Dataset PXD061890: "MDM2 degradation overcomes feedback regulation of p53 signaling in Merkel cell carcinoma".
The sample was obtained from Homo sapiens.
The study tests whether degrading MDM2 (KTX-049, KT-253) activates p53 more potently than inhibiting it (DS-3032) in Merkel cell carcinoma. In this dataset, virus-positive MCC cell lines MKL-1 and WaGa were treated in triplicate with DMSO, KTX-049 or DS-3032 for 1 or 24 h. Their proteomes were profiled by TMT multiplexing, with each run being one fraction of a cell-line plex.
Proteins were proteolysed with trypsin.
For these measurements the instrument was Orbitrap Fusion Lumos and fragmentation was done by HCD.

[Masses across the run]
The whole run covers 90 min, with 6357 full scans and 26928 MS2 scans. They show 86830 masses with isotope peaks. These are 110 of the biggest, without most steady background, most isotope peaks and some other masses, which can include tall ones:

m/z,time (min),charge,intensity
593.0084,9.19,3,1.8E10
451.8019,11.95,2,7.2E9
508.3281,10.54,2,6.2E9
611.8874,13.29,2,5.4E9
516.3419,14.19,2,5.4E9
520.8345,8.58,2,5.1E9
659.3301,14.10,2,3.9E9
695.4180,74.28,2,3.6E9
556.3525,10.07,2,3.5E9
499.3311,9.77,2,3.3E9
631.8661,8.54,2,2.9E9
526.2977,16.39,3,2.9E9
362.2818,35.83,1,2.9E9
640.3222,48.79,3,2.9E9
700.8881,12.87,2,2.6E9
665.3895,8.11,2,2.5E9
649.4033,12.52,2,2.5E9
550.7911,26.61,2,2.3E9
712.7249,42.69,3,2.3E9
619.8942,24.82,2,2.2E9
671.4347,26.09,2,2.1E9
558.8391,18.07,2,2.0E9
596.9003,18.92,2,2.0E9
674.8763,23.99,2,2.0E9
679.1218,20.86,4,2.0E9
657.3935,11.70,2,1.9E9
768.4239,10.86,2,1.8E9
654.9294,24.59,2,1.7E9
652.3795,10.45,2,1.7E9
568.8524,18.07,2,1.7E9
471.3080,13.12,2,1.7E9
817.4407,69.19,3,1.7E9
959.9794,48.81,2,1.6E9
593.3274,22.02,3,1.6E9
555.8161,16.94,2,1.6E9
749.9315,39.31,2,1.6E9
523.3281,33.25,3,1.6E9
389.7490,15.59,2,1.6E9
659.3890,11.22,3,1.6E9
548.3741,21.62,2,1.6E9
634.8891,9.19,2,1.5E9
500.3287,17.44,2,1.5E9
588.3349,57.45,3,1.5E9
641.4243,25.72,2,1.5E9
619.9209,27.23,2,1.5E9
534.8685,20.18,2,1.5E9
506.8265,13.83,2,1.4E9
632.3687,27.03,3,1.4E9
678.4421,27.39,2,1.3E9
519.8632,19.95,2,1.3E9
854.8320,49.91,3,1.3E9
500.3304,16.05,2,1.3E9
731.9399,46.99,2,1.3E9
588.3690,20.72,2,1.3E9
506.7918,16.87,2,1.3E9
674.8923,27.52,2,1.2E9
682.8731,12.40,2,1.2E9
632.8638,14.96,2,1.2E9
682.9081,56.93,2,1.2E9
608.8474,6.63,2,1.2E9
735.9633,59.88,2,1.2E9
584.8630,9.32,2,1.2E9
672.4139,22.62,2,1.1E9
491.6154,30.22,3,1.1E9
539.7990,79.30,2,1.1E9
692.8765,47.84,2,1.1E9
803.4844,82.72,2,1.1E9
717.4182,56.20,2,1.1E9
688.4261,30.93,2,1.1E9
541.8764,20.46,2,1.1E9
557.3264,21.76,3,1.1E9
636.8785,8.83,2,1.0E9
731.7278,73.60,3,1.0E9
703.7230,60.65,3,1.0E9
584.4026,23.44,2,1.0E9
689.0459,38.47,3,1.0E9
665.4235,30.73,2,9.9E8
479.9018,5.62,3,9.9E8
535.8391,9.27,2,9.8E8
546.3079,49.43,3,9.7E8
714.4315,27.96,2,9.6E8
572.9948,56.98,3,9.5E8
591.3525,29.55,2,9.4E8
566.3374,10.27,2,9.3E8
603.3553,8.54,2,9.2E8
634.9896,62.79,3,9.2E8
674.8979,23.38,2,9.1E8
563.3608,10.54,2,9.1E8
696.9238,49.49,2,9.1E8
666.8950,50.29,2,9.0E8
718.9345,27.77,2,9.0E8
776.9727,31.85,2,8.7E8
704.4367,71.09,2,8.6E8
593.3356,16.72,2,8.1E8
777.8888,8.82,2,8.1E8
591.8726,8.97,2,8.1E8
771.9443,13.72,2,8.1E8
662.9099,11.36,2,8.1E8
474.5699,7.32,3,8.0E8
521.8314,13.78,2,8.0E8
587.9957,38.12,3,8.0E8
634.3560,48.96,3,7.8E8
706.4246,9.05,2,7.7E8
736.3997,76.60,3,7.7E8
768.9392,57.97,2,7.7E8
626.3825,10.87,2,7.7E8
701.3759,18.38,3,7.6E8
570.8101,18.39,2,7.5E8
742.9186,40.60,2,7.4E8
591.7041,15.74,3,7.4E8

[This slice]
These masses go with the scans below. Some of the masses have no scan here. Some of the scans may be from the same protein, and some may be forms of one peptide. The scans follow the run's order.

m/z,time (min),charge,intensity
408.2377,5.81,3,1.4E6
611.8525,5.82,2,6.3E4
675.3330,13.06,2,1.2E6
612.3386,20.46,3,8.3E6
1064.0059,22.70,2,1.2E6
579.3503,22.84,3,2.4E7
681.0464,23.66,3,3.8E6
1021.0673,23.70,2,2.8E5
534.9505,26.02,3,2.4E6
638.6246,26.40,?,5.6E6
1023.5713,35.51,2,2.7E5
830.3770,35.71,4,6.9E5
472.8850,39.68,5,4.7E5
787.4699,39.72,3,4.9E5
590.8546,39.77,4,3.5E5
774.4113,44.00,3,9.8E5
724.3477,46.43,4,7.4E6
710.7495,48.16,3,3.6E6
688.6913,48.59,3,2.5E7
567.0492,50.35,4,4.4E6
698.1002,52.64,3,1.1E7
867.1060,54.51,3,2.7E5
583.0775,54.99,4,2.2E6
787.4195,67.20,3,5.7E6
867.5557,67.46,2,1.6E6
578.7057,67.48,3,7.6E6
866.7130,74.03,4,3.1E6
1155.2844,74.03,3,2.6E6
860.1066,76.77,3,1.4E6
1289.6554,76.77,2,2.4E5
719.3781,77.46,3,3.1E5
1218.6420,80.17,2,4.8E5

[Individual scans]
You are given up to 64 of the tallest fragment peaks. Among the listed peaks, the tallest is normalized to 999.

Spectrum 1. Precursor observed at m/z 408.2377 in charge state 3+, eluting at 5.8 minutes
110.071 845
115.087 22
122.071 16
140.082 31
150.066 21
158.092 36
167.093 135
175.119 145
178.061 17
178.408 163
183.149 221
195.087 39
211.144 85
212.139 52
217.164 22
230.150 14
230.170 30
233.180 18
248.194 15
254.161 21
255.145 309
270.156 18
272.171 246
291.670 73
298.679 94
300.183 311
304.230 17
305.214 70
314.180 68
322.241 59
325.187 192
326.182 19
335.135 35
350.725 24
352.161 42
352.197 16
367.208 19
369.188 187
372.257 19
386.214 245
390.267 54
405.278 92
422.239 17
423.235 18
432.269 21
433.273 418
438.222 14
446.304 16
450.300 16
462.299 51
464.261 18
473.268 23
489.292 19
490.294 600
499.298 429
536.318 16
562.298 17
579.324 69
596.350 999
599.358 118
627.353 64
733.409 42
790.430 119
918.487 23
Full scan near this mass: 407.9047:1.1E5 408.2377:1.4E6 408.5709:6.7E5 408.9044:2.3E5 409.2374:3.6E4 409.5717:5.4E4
Shortlist:
- [TMTpro]-QGHPLNPR (0.99)
Peak labels:
596.350: y5
110.071: Imm-H
490.294: b2
499.298: y4
433.273: b1
255.145: y2-17
272.171: y2
386.214: y3
183.149: int PL-28
325.187: int PLN
369.188: y3-17
175.119: y1
167.093: int GH-28
790.430: y7
599.358: a3
298.679: y5^2
405.278: a1
211.144: int PL
305.214: whole tag
579.324: y5-17
314.180: b3^2
627.353: b3
462.299: a2
733.409: y6
195.087: int GH
158.092: y1-17
473.268: b2-17
254.161: y2-18
367.208: y6^2
422.239: int PLNP

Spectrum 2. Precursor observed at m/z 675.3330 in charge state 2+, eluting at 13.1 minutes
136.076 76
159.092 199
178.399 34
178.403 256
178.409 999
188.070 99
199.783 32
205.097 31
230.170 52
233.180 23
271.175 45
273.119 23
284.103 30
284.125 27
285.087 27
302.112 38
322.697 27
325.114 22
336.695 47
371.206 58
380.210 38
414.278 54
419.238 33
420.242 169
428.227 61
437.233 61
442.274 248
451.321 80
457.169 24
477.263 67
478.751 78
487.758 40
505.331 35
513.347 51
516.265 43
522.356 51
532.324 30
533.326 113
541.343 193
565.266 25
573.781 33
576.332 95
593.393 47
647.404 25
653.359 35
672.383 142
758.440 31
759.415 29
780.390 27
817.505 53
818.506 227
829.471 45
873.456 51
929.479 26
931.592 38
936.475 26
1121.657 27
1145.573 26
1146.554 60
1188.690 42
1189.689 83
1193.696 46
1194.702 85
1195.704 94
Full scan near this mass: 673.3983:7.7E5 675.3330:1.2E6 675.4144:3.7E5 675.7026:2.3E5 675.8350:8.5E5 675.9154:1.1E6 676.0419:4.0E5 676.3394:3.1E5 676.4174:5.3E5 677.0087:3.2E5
Shortlist:
- [TMTpro]-HVMSNTGNW (0.99)
Peak labels:
442.274: b1
159.092: Imm-W
541.343: b2
672.383: b3
478.751: b6-18^2
437.233: b5^2
428.227: b5-18^2
371.206: b4-18^2
414.278: a1
873.456: b5
513.347: a2
516.265: b7^2
487.758: b6^2
302.112: y2-17
380.210: b4^2
205.097: y1
759.415: b4
1145.573: b8
273.119: int NTG

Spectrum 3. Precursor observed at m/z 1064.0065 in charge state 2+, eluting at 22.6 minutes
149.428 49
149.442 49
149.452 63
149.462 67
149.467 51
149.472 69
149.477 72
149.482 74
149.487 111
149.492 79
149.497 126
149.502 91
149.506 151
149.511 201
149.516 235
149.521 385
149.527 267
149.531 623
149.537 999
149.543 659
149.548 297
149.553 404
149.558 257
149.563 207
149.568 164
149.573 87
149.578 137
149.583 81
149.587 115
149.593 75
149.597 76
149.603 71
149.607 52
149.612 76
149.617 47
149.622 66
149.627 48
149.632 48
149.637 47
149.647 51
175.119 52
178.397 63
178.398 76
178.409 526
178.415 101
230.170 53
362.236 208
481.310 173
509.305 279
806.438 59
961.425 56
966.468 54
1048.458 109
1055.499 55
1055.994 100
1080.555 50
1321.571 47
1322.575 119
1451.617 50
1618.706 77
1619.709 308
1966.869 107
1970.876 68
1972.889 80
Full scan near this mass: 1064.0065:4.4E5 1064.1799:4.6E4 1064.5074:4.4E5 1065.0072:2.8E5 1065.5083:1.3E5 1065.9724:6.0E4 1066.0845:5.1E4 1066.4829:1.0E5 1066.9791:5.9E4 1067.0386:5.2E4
Shortlist:
- [TMTpro]-GFPAEC[Carbamidomethyl]ISGNMNQNQR (0.90)
Peak labels:
509.305: b2
362.236: b1
481.310: a2
1048.458: y9
1055.994: prec-17^2 M+1
1618.706: y14
806.438: b5
961.425: y8
1055.499: prec-17^2
966.468: b6
175.119: y1
1321.571: y11

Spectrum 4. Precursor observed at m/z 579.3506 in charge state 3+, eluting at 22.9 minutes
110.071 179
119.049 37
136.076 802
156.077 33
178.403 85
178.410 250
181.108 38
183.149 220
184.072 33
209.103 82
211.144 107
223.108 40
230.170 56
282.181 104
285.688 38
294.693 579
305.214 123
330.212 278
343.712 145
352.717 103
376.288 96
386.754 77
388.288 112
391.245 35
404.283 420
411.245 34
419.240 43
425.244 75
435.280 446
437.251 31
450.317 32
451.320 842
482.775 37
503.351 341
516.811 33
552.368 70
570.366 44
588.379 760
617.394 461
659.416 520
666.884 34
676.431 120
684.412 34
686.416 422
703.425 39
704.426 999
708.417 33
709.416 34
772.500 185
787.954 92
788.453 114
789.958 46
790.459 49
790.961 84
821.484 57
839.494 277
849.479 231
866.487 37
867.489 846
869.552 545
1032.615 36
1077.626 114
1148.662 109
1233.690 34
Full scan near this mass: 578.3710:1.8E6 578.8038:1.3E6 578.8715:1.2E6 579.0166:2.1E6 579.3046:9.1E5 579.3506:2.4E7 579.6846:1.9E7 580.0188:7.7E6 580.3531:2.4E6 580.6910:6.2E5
Shortlist:
- [TMTpro]-VVNSYPLAHK[TMTpro] (0.99)
Peak labels:
704.426: b4
867.489: b5
451.320: y1
136.076: Imm-Y
588.379: y2
294.693: y2^2
869.552: y5
659.416: y3
617.394: b3
435.280: y5^2
686.416: b4-18
404.283: b1
503.351: b2
330.212: y3^2
839.494: a5
849.479: b5-18
183.149: int PL-28
772.500: y4
110.071: Imm-H
305.214: whole tag
676.431: a4
1077.626: b7
1148.662: b8
211.144: int PL
282.181: int PLA
376.288: a1
209.103: int AH
386.754: y4^2
570.366: y2-18
419.240: int PLAH
181.108: int AH-28
1032.615: y6
666.884: y9^2
1233.690: y8
516.811: y6^2

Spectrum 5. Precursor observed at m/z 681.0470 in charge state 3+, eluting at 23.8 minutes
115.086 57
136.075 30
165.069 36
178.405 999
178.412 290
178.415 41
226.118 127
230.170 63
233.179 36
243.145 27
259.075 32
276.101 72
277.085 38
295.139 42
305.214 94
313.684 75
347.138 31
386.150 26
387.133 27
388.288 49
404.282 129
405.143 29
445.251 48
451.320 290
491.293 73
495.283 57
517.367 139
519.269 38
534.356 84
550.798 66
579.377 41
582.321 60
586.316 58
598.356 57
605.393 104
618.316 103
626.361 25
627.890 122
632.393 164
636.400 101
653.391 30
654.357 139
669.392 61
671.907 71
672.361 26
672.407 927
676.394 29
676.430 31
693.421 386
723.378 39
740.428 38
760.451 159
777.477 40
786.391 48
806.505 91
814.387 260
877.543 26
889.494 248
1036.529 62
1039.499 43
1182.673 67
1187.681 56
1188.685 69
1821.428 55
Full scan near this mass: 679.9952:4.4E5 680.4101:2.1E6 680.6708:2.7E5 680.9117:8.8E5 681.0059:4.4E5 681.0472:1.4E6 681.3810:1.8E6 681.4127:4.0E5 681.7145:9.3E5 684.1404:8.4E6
Shortlist:
- [TMTpro]-VIDQEM[Oxidation]QAIGGQK[TMTpro] (0.99)
Peak labels:
693.421: y4
451.320: y1
889.494: b5
632.393: b3
760.451: b4
517.367: b2
404.282: b1
636.400: y3
305.214: whole tag
806.505: y5
1036.529: b6
579.377: y2
347.138: int M[Oxidation]QA
676.394: y4-17
405.143: int QEM[Oxidation]
387.133: int QEM[Oxidation]-18
877.543: y6

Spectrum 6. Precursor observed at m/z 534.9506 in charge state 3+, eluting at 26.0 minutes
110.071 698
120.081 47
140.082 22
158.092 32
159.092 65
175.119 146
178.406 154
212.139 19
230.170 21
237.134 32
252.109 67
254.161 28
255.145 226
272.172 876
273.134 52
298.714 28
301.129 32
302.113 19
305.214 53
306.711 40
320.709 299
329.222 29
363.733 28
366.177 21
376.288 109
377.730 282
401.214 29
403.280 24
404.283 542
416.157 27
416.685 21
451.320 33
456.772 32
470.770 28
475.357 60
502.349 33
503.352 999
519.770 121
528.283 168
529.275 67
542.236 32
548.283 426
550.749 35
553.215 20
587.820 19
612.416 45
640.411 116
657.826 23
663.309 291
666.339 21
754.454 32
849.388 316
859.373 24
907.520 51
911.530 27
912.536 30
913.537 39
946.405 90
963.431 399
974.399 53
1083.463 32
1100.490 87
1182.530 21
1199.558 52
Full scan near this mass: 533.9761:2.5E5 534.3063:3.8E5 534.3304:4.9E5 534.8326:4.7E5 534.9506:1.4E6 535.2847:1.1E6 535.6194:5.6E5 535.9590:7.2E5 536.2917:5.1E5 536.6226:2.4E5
Shortlist:
- [TMTpro]-VVHNWDFEPR (0.99)
Peak labels:
503.352: b2
272.172: y2
110.071: Imm-H
404.283: b1
548.283: y4
963.431: y7
849.388: y6
320.709: b3^2
663.309: y5
377.730: b4^2
255.145: y2-17
528.283: b6^2
175.119: y1
519.770: b6-17^2
640.411: b3
376.288: a1
946.405: y7-17
1100.490: y8
529.275: prec-17^3
252.109: int HN
159.092: Imm-W
475.357: a2
305.214: whole tag
1199.558: y9
273.134: int NW-28
120.081: Imm-F
612.416: a3
550.749: y8^2
158.092: y1-17
1083.463: y8-17
754.454: b4
542.236: y8-17^2
237.134: int VH
301.129: int NW
401.214: y3
470.770: b5^2
254.161: y2-18
416.157: int NWD
657.826: b8-17^2
1182.530: y9-17
666.339: b8^2
416.685: y6-17^2
553.215: int HNWD
302.113: int WD

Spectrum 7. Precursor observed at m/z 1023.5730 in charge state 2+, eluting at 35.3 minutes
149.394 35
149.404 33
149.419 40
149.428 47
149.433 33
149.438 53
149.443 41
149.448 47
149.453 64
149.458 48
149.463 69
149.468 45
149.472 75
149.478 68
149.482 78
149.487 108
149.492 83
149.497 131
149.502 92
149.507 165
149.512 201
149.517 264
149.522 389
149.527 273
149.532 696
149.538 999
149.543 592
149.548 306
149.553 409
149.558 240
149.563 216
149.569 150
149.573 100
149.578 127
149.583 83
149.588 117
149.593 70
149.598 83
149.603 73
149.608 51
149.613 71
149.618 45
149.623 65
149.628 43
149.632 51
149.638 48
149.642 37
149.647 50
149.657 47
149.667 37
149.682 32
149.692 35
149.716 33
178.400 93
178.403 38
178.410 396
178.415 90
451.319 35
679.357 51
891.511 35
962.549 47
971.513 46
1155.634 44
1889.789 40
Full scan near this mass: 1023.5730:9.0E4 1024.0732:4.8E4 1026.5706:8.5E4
Shortlist: none found

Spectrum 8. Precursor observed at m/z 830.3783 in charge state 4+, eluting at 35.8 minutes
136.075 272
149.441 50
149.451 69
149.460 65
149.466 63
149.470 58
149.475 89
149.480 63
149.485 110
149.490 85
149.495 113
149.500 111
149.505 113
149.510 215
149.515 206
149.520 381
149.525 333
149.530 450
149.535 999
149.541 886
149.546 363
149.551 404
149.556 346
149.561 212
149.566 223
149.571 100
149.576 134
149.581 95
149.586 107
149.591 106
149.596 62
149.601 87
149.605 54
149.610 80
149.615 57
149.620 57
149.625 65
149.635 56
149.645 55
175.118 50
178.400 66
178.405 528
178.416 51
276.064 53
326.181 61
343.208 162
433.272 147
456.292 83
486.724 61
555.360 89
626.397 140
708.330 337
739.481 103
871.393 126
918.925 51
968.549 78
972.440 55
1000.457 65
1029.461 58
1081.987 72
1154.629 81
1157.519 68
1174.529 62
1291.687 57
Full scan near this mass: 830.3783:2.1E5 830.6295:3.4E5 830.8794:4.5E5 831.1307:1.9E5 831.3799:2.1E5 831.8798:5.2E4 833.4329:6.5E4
Shortlist:
- [TMTpro]-QC[Carbamidomethyl]DYTGQYYC[Carbamidomethyl]SHC[Carbamidomethyl]HWNDLAVIPAR (0.99)
Peak labels:
708.330: b3
136.075: Imm-Y
343.208: y3
433.272: b1
626.397: y6
871.393: b4
739.481: y7
555.360: y5
456.292: y4
1154.629: y10
968.549: y9
1157.519: b7
326.181: y3-17
1029.461: b6
1291.687: y11
972.440: b5
175.118: y1

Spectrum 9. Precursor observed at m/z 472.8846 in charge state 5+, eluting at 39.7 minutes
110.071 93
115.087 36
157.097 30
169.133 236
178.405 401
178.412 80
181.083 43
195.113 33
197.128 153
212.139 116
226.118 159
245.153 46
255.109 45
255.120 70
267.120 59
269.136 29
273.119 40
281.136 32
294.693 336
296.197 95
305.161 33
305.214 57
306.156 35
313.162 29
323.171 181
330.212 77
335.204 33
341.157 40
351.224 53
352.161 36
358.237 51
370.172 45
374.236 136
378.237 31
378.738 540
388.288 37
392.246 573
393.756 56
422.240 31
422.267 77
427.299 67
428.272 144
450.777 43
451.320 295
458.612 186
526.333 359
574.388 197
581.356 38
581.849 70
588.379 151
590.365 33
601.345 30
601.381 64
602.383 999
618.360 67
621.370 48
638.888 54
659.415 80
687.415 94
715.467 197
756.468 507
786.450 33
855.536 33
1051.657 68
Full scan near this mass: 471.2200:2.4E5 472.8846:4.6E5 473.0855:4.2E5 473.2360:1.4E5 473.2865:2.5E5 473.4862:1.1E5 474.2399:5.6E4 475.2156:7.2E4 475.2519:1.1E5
Shortlist:
- [TMTpro]-SPLLAGGSPPQPVVPAHK[TMTpro] (0.99)
Peak labels:
602.383: b3
392.246: b1
378.738: y4^2
756.468: y4
526.333: y7^2
294.693: y2^2
451.320: y1
169.133: int PV-28
574.388: a3
715.467: b4
458.612: y10^3
323.171: int PPQ
226.118: int PQ
197.128: int PV
588.379: y2
428.272: y5^2
296.197: int PVV
687.415: y10^2
110.071: Imm-H
659.415: y3
330.212: y3^2
581.849: y8-17^2
1051.657: y7
618.360: int PPQPVV
305.214: whole tag
638.888: y9^2
351.224: y7^3
273.119: int AGGS
306.156: int PAH
195.113: int PP
590.365: y8^2
855.536: y5
422.240: int PQPV
601.345: int PVVPAH

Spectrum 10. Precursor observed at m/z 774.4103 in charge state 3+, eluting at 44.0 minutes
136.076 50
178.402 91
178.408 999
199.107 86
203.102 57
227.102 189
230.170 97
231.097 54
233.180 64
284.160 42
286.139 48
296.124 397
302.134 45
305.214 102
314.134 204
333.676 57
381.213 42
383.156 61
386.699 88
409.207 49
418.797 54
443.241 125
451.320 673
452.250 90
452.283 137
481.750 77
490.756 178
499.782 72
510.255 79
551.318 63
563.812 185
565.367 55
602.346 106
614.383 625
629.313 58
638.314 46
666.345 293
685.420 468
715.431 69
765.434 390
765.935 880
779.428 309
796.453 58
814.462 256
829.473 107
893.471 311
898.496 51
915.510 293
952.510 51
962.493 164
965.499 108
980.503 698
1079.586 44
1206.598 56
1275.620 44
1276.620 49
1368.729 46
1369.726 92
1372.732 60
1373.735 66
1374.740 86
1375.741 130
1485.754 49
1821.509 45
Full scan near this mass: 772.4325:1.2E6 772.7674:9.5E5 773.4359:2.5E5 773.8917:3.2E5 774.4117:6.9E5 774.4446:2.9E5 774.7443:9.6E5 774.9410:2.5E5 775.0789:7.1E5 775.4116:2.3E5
Shortlist:
- [TMTpro]-M[Oxidation]VDINSPESLTEAYK[TMTpro] (0.99)
Peak labels:
980.503: b6
451.320: y1
614.383: y2
685.420: y3
296.124: int SPE-18
893.471: b5
779.428: b4
915.510: y5
666.345: b3
814.462: y4
314.134: int SPE
227.102: int PE
962.493: b6-18
829.473: b5-64
602.346: b3-64
305.214: whole tag
452.250: b1
199.107: int PE-28
715.431: b4-64
551.318: b2
796.453: y4-18
203.102: int TE-28
1206.598: b8
231.097: int TE
952.510: a6
136.076: Imm-Y
1276.620: b9-18 M+1
302.134: int TEA
1275.620: b9-18

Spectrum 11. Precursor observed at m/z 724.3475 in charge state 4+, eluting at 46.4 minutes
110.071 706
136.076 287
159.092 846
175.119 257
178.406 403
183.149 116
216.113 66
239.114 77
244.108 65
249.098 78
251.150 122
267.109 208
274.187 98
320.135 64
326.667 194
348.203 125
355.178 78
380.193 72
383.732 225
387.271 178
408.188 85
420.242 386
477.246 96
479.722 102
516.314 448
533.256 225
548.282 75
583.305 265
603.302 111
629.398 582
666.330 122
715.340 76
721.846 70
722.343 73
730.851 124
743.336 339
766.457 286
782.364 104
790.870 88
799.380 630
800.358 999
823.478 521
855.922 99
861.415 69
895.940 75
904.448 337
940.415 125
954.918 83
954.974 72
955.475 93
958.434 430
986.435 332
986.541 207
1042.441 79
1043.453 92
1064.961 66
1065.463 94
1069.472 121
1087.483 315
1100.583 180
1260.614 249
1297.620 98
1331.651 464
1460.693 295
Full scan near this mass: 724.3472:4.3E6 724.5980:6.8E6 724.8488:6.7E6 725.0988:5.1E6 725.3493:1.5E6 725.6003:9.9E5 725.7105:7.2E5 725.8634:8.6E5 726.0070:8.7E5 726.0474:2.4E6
Shortlist:
- [TMTpro]-DYC[Carbamidomethyl]GWTPLHEAC[Carbamidomethyl]NYGHLEIVR (0.99)
Peak labels:
800.358: b4
159.092: Imm-W
110.071: Imm-H
799.380: y13^2
629.398: y5
823.478: y7
1331.651: y11
516.314: y4
420.242: b1
743.336: b3
904.448: y15^2
986.435: b5
1087.483: b6
1460.693: y12
136.076: Imm-Y
766.457: y6
583.305: b2
175.119: y1
1260.614: y10
533.256: y13^3
383.732: y6^2
267.109: int HE
986.541: y8
1100.583: y9
387.271: y3
348.203: int PLH
730.851: y12^2
251.150: int LH
666.330: y11^2
1069.472: b6-18
603.302: y15^3
782.364: b10^2
855.922: y14^2
1297.620: b8
274.187: y2
477.246: int PLHE
1065.463: b15^2 M+1
955.475: y16^2 M+1
790.870: y13-17^2
954.918: b13^2
249.098: int HE-18
239.114: int HE-28
715.340: a3
895.940: y15-17^2
548.282: int PLHEA
722.343: y12-17^2
380.193: int LHE
954.974: y16^2
721.846: y12-18^2
216.113: int GW-28
1064.961: b15^2
244.108: int GW

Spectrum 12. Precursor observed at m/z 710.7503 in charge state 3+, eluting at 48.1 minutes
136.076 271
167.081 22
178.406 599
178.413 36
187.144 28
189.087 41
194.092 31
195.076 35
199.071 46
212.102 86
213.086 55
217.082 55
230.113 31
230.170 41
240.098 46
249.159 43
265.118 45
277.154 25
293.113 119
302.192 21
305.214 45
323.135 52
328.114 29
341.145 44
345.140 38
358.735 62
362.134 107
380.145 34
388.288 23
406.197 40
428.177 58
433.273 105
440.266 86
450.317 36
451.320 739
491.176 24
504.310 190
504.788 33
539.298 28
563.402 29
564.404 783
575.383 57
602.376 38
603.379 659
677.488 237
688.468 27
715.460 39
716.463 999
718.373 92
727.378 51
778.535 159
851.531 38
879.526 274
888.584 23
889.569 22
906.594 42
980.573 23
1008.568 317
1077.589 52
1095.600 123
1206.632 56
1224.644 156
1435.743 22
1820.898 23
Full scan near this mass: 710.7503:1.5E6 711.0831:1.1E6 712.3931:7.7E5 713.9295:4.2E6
Shortlist:
- [TMTpro]-QAVIYESEQTLIK[TMTpro] (0.99)
Peak labels:
716.463: b4
564.404: y2
451.320: y1
603.379: b3
1008.568: b6
879.526: b5
136.076: Imm-Y
677.488: y3
504.310: b2
778.535: y4
1224.644: b8
1095.600: b7
293.113: int YE
362.134: int YES-18
433.273: b1
212.102: int QT-18
575.383: a3
1206.632: b8-18
217.082: int ES
1077.589: b7-18
199.071: int ES-18
305.214: whole tag
265.118: int YE-28
249.159: int IY-28
906.594: y5
189.087: int ES-28
406.197: int IYE
345.140: int SEQ
851.531: a5
380.145: int YES
230.113: int QT
688.468: a4
277.154: int IY
888.584: y5-18
980.573: a6
889.569: y5-17
1435.743: b10-18

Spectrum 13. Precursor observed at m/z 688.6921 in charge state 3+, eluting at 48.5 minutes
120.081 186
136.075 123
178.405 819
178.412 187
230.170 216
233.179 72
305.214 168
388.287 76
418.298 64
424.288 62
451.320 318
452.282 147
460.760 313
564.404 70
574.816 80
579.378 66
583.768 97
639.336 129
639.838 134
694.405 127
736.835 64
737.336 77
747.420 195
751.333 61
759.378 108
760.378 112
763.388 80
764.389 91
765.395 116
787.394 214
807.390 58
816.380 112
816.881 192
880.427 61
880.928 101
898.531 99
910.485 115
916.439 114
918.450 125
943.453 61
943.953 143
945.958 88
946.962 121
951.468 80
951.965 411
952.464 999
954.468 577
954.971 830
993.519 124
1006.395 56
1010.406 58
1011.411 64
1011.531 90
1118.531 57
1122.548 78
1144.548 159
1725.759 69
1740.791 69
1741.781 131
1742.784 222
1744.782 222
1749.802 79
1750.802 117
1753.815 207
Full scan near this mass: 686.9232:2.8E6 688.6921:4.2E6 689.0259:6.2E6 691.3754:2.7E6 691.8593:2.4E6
Shortlist:
- [TMTpro]-FGYDEIDNGYLK[TMTpro] and a sodium ion in place of a proton (+21.982 Da), position not fixed by the fragments (0.60)
Peak labels:
451.320: y1
787.394: b4
120.081: Imm-F
305.214: whole tag
452.282: b1
639.838: y8^2 M+1
639.336: y8^2
136.075: Imm-Y
916.439: b5
898.531: y5
574.816: y7^2
564.404: y2
424.288: a1

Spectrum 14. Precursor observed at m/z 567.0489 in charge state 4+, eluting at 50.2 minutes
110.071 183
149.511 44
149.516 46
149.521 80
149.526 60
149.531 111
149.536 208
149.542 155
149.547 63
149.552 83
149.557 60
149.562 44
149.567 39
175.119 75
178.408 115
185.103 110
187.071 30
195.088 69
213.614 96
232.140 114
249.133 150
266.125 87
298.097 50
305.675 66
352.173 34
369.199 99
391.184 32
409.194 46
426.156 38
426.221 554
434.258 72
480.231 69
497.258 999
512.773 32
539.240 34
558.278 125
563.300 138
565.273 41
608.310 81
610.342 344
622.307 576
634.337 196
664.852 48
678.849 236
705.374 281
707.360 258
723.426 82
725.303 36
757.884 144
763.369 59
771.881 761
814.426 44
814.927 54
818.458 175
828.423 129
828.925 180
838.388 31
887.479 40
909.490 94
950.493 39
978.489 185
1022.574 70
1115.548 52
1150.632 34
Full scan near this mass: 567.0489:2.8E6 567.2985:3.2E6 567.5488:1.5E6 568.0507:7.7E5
Shortlist:
- [TMTpro]-EEAALC[Carbamidomethyl]HQLGELLAGHGR (0.99)
Peak labels:
497.258: y5
771.881: b11^2
622.307: b8^2
426.221: y4
610.342: y6
705.374: b4
707.360: b10^2
678.849: b9^2
634.337: b3
978.489: b6
110.071: Imm-H
828.925: b12^2 M+1
818.458: b5
249.133: y5^2
563.300: b2
828.423: b12^2
558.278: b7^2
232.140: y2
185.103: y3^2
369.199: y3
213.614: y4^2
909.490: y9
266.125: int HQ
723.426: y7
175.119: y1
434.258: b1
1022.574: y10
480.231: y5-17
195.088: int GH
305.675: y6^2
763.369: b11-17^2
1115.548: b7
298.097: int C[Carbamidomethyl]H
409.194: y4-17
950.493: a6
426.156: int C[Carbamidomethyl]HQ
352.173: y3-17
1150.632: y11
539.240: int LC[Carbamidomethyl]HQ
187.071: int GE

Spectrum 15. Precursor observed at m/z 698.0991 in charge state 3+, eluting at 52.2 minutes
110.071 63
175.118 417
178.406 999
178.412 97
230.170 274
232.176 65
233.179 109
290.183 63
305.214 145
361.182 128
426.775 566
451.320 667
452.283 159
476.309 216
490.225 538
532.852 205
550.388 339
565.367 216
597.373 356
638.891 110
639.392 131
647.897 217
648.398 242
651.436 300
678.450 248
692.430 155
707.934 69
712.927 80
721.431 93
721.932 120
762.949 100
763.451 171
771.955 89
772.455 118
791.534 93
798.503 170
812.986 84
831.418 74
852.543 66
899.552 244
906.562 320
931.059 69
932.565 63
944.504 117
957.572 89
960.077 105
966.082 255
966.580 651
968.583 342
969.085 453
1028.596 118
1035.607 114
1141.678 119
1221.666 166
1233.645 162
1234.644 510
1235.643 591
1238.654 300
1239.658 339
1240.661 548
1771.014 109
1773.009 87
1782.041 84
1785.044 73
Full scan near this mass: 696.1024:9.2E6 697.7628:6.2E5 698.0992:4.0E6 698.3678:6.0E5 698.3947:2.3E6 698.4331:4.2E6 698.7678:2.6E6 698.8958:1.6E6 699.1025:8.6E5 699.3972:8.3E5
Shortlist:
- [TMTpro]-K[TMTpro]DVLETFTVK[TMTpro] (0.99)
Peak labels:
451.320: y1
426.775: b2^2
597.373: b5^2
550.388: y2
651.436: y3
899.552: y5
648.398: b6^2 M+1
647.897: b6^2
476.309: b3^2
532.852: b4^2
763.451: b8-18^2 M+1
798.503: y4
692.430: prec-17^3
305.214: whole tag
639.392: b6-18^2 M+1
721.932: b7^2 M+1
1141.678: y7
1028.596: y6
772.455: b8^2 M+1
638.891: b6-18^2
762.949: b8-18^2
721.431: b7^2
771.955: b8^2
852.543: b2

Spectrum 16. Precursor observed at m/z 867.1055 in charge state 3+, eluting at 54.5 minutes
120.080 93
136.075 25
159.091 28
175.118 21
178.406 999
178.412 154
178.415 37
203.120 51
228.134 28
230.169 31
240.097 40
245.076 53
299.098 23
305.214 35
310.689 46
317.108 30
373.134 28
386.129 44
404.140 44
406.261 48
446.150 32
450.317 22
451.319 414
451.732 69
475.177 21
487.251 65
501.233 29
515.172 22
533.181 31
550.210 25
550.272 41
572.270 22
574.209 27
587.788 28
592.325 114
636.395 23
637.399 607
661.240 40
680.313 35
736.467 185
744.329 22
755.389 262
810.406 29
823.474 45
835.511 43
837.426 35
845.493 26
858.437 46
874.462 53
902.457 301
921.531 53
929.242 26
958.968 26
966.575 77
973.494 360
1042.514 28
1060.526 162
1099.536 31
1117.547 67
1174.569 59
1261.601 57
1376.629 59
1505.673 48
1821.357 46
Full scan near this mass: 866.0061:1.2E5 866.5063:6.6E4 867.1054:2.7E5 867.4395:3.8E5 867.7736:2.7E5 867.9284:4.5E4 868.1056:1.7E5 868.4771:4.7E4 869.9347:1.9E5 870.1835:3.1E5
Shortlist:
- [TMTpro]-TGEYFASGGSDEQVMVWK[TMTpro] (0.99)
Peak labels:
637.399: y2
451.319: y1
973.494: b6
902.457: b5
755.389: b4
736.467: y3
1060.526: b7
592.325: b3
120.080: Imm-F
966.575: y5
1117.547: b8
1174.569: b9
1376.629: b11
1261.601: b10
245.076: int DE
874.462: a5
1505.673: b12
406.261: b1
310.689: y2-17^2
305.214: whole tag
1099.536: b8-18
317.108: int GGSD
1042.514: b7-18
373.134: int DEQ
228.134: int QV
159.091: Imm-W
136.075: Imm-Y

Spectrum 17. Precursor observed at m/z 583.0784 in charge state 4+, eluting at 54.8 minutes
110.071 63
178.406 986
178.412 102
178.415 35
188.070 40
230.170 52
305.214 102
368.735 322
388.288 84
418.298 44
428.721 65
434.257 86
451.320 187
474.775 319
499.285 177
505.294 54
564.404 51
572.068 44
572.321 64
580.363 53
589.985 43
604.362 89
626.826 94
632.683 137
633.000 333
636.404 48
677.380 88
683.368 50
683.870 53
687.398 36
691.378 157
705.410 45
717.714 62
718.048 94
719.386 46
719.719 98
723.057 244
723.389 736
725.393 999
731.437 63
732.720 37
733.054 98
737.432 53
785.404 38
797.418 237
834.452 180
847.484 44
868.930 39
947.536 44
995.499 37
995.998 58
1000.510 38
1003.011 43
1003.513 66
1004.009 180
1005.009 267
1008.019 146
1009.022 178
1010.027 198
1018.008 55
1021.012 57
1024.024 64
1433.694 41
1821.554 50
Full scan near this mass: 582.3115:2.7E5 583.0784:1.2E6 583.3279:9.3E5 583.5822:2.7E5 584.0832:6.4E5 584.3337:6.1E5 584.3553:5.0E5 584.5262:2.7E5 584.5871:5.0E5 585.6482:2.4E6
Shortlist:
- [TMTpro]-EAVTEILGIEPDREK[TMTpro] and a sodium ion in place of a proton (+21.982 Da), position not fixed by the fragments (0.90)
Peak labels:
368.735: y3^2
474.775: y5^2
451.320: y1
834.452: b5
499.285: y10^3
632.683: y14^3
305.214: whole tag
626.826: y8-17^2
604.362: b3
434.257: b1
505.294: b2
683.870: y9-17^2 M+1
580.363: y2
683.368: y9-17^2
705.410: b4
947.536: b6
687.398: b4-18

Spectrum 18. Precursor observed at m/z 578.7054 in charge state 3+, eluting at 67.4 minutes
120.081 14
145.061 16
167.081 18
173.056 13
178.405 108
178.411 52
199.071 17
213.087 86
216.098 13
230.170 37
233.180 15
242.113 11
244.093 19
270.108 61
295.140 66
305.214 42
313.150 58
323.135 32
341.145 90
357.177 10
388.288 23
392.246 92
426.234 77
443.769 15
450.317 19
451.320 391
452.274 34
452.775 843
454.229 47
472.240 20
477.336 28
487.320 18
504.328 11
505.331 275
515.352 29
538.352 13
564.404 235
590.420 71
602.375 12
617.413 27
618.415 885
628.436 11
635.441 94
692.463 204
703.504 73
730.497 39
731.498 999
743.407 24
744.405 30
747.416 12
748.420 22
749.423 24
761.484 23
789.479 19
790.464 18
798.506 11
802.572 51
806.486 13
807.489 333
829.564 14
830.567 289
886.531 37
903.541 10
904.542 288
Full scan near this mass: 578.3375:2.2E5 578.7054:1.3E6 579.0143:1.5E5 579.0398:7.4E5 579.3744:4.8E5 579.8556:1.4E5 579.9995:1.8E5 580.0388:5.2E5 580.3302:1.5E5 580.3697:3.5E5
Shortlist:
- [TMTpro]-SLLLVPN[Deamidated]GALK[TMTpro] (0.99)
Peak labels:
731.498: b4
618.415: b3
452.775: y6^2
451.320: y1
807.489: y5
830.567: b5
904.542: y6
505.331: b2
564.404: y2
692.463: y4
635.441: y3
392.246: b1
341.145: int PN[Deamidated]GA
213.087: int PN[Deamidated]
703.504: a4
590.420: a3
270.108: int PN[Deamidated]G
802.572: a5
454.229: int PN[Deamidated]GAL
305.214: whole tag
477.336: a2
244.093: int N[Deamidated]GA
790.464: y5-17
487.320: b2-18
145.061: int N[Deamidated]G-28
173.056: int N[Deamidated]G
357.177: int N[Deamidated]GAL

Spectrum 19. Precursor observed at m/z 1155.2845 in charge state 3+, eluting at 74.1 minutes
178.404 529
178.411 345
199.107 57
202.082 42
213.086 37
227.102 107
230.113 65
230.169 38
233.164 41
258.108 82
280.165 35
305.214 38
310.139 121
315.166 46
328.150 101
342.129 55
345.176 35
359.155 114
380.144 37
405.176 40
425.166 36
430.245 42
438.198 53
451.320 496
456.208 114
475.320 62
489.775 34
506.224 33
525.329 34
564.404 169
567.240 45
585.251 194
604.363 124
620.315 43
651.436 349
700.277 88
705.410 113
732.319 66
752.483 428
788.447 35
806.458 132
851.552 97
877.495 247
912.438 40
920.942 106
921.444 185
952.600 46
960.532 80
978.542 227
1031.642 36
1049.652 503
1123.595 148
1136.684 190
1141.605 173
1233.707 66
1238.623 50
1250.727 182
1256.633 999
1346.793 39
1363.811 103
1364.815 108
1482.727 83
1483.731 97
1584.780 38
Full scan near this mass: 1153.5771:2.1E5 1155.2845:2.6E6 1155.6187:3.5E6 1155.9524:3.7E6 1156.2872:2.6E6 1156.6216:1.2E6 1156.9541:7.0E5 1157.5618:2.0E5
Shortlist:
- [TMTpro]-GLETTATYDPETQEFILNSPTVTSIK[TMTpro] (0.99)
Peak labels:
1256.633: b9
1049.652: y7
451.320: y1
752.483: y4
651.436: y3
877.495: b6
978.542: b7
585.251: int PETQE
1136.684: y8
1250.727: y9
1141.605: b8
564.404: y2
1123.595: b8-18
806.458: b5
604.363: b3
310.139: int PET-18
456.208: int PETQ
359.155: int ETQ
705.410: b4
1364.815: y10 M+1
227.102: int PE
1363.811: y10
328.150: int PET
1483.731: b11 M+1
851.552: y5
1482.727: b11
258.108: int QE
960.532: b7-18
732.319: int PETQEF
1233.707: y9-17
230.113: int TQ
475.320: b2
199.107: int PT
342.129: int DPE
1238.623: b9-18
315.166: int LNS
952.600: y6
202.082: int NS
405.176: int QEF
1346.793: y10-17
305.214: whole tag
213.086: int DP
380.144: int TYD
1031.642: y7-18
788.447: b5-18
525.329: y7^2
506.224: int TQEF

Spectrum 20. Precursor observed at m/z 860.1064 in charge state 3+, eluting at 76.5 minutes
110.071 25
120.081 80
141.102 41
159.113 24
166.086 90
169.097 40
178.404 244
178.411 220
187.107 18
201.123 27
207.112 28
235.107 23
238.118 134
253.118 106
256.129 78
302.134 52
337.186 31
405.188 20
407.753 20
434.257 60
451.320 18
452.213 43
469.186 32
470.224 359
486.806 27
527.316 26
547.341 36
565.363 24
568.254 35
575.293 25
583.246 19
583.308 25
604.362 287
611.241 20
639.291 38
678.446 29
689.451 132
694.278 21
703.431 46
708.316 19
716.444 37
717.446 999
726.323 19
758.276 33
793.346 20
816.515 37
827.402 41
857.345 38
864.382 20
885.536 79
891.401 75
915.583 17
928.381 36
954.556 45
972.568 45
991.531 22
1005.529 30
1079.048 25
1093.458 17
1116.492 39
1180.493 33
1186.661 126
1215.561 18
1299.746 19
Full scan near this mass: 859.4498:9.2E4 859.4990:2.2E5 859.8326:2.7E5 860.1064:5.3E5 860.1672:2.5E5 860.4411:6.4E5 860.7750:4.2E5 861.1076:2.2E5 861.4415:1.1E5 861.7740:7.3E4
Shortlist:
- [TMTpro]-ELGIPASVDLVSSDPSHM[Oxidation]VASF (0.90)
Peak labels:
717.446: b4
470.224: int PASVD
604.362: b3
238.118: int PAS-18
689.451: a4
1186.661: b9
253.118: y2
166.086: y1
120.081: Imm-F
885.536: b6
256.129: int PAS
891.401: y8
434.257: b1
302.134: int SVD
954.556: b7-18
972.568: b7
827.402: y8-64
141.102: int PA-28
169.097: int PA
1116.492: y11-64
639.291: int PSHM[Oxidation]VA
547.341: b2
568.254: int PSHM[Oxidation]V
1180.493: y11
469.186: int PSHM[Oxidation]
583.308: int PASVDL
110.071: Imm-H
159.113: int SV-28
235.107: y2-18
1299.746: b10
1215.561: y12-64
187.107: int SV
1093.458: y10

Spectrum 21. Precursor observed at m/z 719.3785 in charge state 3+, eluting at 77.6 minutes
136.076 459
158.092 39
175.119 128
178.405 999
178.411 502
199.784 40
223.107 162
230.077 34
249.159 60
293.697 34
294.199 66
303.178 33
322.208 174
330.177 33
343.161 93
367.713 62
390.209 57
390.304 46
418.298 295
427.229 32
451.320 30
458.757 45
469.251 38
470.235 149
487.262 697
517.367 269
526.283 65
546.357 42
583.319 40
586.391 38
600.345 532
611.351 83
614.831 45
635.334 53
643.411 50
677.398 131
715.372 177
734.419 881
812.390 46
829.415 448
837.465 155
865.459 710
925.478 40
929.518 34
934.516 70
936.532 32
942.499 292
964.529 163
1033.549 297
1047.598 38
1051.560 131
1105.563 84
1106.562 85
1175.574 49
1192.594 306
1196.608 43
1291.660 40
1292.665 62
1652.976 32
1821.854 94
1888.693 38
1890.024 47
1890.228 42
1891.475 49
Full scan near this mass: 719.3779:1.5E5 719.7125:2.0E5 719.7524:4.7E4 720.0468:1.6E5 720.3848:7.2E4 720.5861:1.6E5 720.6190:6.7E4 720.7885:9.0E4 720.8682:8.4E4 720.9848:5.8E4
Shortlist:
- [TMTpro]-LVC[Carbamidomethyl]GMVSYLNDLPSQR (0.99)
Peak labels:
734.419: b4
865.459: b5
487.262: y4
600.345: y5
136.076: Imm-Y
829.415: y7
1192.594: y10
1033.549: b7-18
418.298: b1
942.499: y8
517.367: b2
715.372: y6
964.529: b6
837.465: a5
470.235: y4-17
677.398: b3
1051.560: b7
175.119: y1
343.161: int LND
1106.562: y9 M+1
1105.563: y9
1292.665: y11 M+1
390.209: y3
1175.574: y10-17
390.304: a1
812.390: y7-17
1196.608: b8-18
583.319: y5-17
925.478: y8-17
1291.660: y11
158.092: y1-17
469.251: y4-18
230.077: int ND
303.178: y2
936.532: a6

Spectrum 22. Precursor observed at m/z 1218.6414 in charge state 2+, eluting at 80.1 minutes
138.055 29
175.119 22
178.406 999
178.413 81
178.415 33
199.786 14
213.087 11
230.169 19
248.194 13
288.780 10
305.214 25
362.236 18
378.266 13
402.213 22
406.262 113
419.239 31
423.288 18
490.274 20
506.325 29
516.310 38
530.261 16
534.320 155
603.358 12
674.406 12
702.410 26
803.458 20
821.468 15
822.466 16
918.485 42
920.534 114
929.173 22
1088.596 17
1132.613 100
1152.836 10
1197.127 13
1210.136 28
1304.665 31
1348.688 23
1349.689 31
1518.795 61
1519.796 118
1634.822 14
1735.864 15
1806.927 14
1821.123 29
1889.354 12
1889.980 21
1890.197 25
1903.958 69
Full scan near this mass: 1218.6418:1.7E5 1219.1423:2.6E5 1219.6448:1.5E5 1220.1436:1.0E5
Shortlist:
- [TMTpro]-TQPATDGLSEPDVFAIAPFR (0.99)
Peak labels:
534.320: b2
920.534: y8
406.262: b1
1132.613: y10
1518.795: y14
918.485: b6
516.310: b2-18
1349.689: y12 M+1
419.239: y3
1304.665: b10
506.325: a2
1210.136: prec-17^2
702.410: b4
305.214: whole tag
1348.688: y12
175.119: y1
402.213: y3-17
490.274: y4
803.458: b5
1088.596: b8
530.261: int PDVFA
821.468: y7
378.266: a1
603.358: y5

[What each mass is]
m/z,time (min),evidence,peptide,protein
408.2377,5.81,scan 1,[TMTpro]-QGHPLNPR,TONSL
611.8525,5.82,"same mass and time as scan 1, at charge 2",[TMTpro]-QGHPLNPR,TONSL
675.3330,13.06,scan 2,[TMTpro]-HVMSNTGNW,NUP35
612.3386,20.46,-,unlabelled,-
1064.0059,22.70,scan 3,[TMTpro]-GFPAEC[Carbamidomethyl]ISGNMNQNQR,DDX20
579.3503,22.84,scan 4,[TMTpro]-VVNSYPLAHK[TMTpro],DDX20
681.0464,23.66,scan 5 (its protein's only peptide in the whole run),[TMTpro]-VIDQEM[Oxidation]QAIGGQK[TMTpro],PARS2 (rests on one peptide)
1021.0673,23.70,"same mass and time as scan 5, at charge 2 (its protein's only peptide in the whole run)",[TMTpro]-VIDQEM[Oxidation]QAIGGQK[TMTpro],PARS2 (rests on one peptide)
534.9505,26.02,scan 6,[TMTpro]-VVHNWDFEPR,DEF8
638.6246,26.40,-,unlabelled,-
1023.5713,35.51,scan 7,unlabelled,-
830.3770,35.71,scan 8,[TMTpro]-QC[Carbamidomethyl]DYTGQYYC[Carbamidomethyl]SHC[Carbamidomethyl]HWNDLAVIPAR,DEF8
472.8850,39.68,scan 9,[TMTpro]-SPLLAGGSPPQPVVPAHK[TMTpro],NUP35
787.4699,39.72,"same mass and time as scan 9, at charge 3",[TMTpro]-SPLLAGGSPPQPVVPAHK[TMTpro],NUP35
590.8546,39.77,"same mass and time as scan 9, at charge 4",[TMTpro]-SPLLAGGSPPQPVVPAHK[TMTpro],NUP35
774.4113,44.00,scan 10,[TMTpro]-M[Oxidation]VDINSPESLTEAYK[TMTpro],ACOX1
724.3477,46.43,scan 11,[TMTpro]-DYC[Carbamidomethyl]GWTPLHEAC[Carbamidomethyl]NYGHLEIVR,TONSL
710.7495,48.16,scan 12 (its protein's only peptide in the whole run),[TMTpro]-QAVIYESEQTLIK[TMTpro],BCLAF3 (rests on one peptide)
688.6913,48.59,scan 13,"[TMTpro]-FGYDEIDNGYLK[TMTpro] and a sodium ion in place of a proton (+21.982 Da), position not fixed by the fragments (uncertain)","ACOX1, if the peptide is right"
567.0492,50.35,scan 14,[TMTpro]-EEAALC[Carbamidomethyl]HQLGELLAGHGR,TONSL
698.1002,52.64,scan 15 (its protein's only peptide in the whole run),[TMTpro]-K[TMTpro]DVLETFTVK[TMTpro],CD9 (rests on one peptide)
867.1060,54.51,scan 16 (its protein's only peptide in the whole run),[TMTpro]-TGEYFASGGSDEQVMVWK[TMTpro],POC1A (rests on one peptide)
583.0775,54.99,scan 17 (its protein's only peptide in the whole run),[TMTpro]-EAVTEILGIEPDREK[TMTpro] + a sodium ion in place of a proton (+21.982 Da) (site open),TSN (rests on one peptide)
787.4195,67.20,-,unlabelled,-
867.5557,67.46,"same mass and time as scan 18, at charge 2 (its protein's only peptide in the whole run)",[TMTpro]-SLLLVPN[Deamidated]GALK[TMTpro],COMMD7 (rests on one peptide)
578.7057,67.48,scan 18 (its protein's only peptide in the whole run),[TMTpro]-SLLLVPN[Deamidated]GALK[TMTpro],COMMD7 (rests on one peptide)
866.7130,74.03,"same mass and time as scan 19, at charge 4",[TMTpro]-GLETTATYDPETQEFILNSPTVTSIK[TMTpro],ACOX1
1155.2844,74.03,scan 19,[TMTpro]-GLETTATYDPETQEFILNSPTVTSIK[TMTpro],ACOX1
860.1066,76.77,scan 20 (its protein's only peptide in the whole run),[TMTpro]-ELGIPASVDLVSSDPSHM[Oxidation]VASF,STRN (rests on one peptide)
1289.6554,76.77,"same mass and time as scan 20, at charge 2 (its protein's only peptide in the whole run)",[TMTpro]-ELGIPASVDLVSSDPSHM[Oxidation]VASF,STRN (rests on one peptide)
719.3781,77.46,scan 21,[TMTpro]-LVC[Carbamidomethyl]GMVSYLNDLPSQR,ACOX1
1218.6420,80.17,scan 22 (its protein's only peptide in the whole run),[TMTpro]-TQPATDGLSEPDVFAIAPFR,Uncharacterized protein FLJ45252 (Q6ZSR9) (rests on one peptide)

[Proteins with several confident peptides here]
- Scans 1, 11 and 14: 3 peptides of Tonsoku-like protein (TONSL, Q96HA7). These scans cover residues 25-42 and 551-579 of its 1378 residues.
- Scans 2 and 9: 2 peptides of Nucleoporin NUP35 (NUP35, Q8NFH5). These scans cover residues 66-83 and 202-210 of its 326 residues.
- Scans 3 and 4: 2 peptides of Probable ATP-dependent RNA helicase DDX20 (DDX20, Q9UHI6). These scans cover residues 282-291 and 333-348 of its 824 residues.
- Scans 6 and 8: 2 peptides of Differentially expressed in FDCP 8 homolog (DEF8, Q6ZN54). These scans cover residues 296-329 of its 512 residues.
- Scans 10, 19 and 21: 3 peptides of Peroxisomal acyl-coenzyme A oxidase 1 (ACOX1, Q15067). These scans cover residues 149-174, 447-462 and 474-488 of its 660 residues. Scan 13 may belong here too.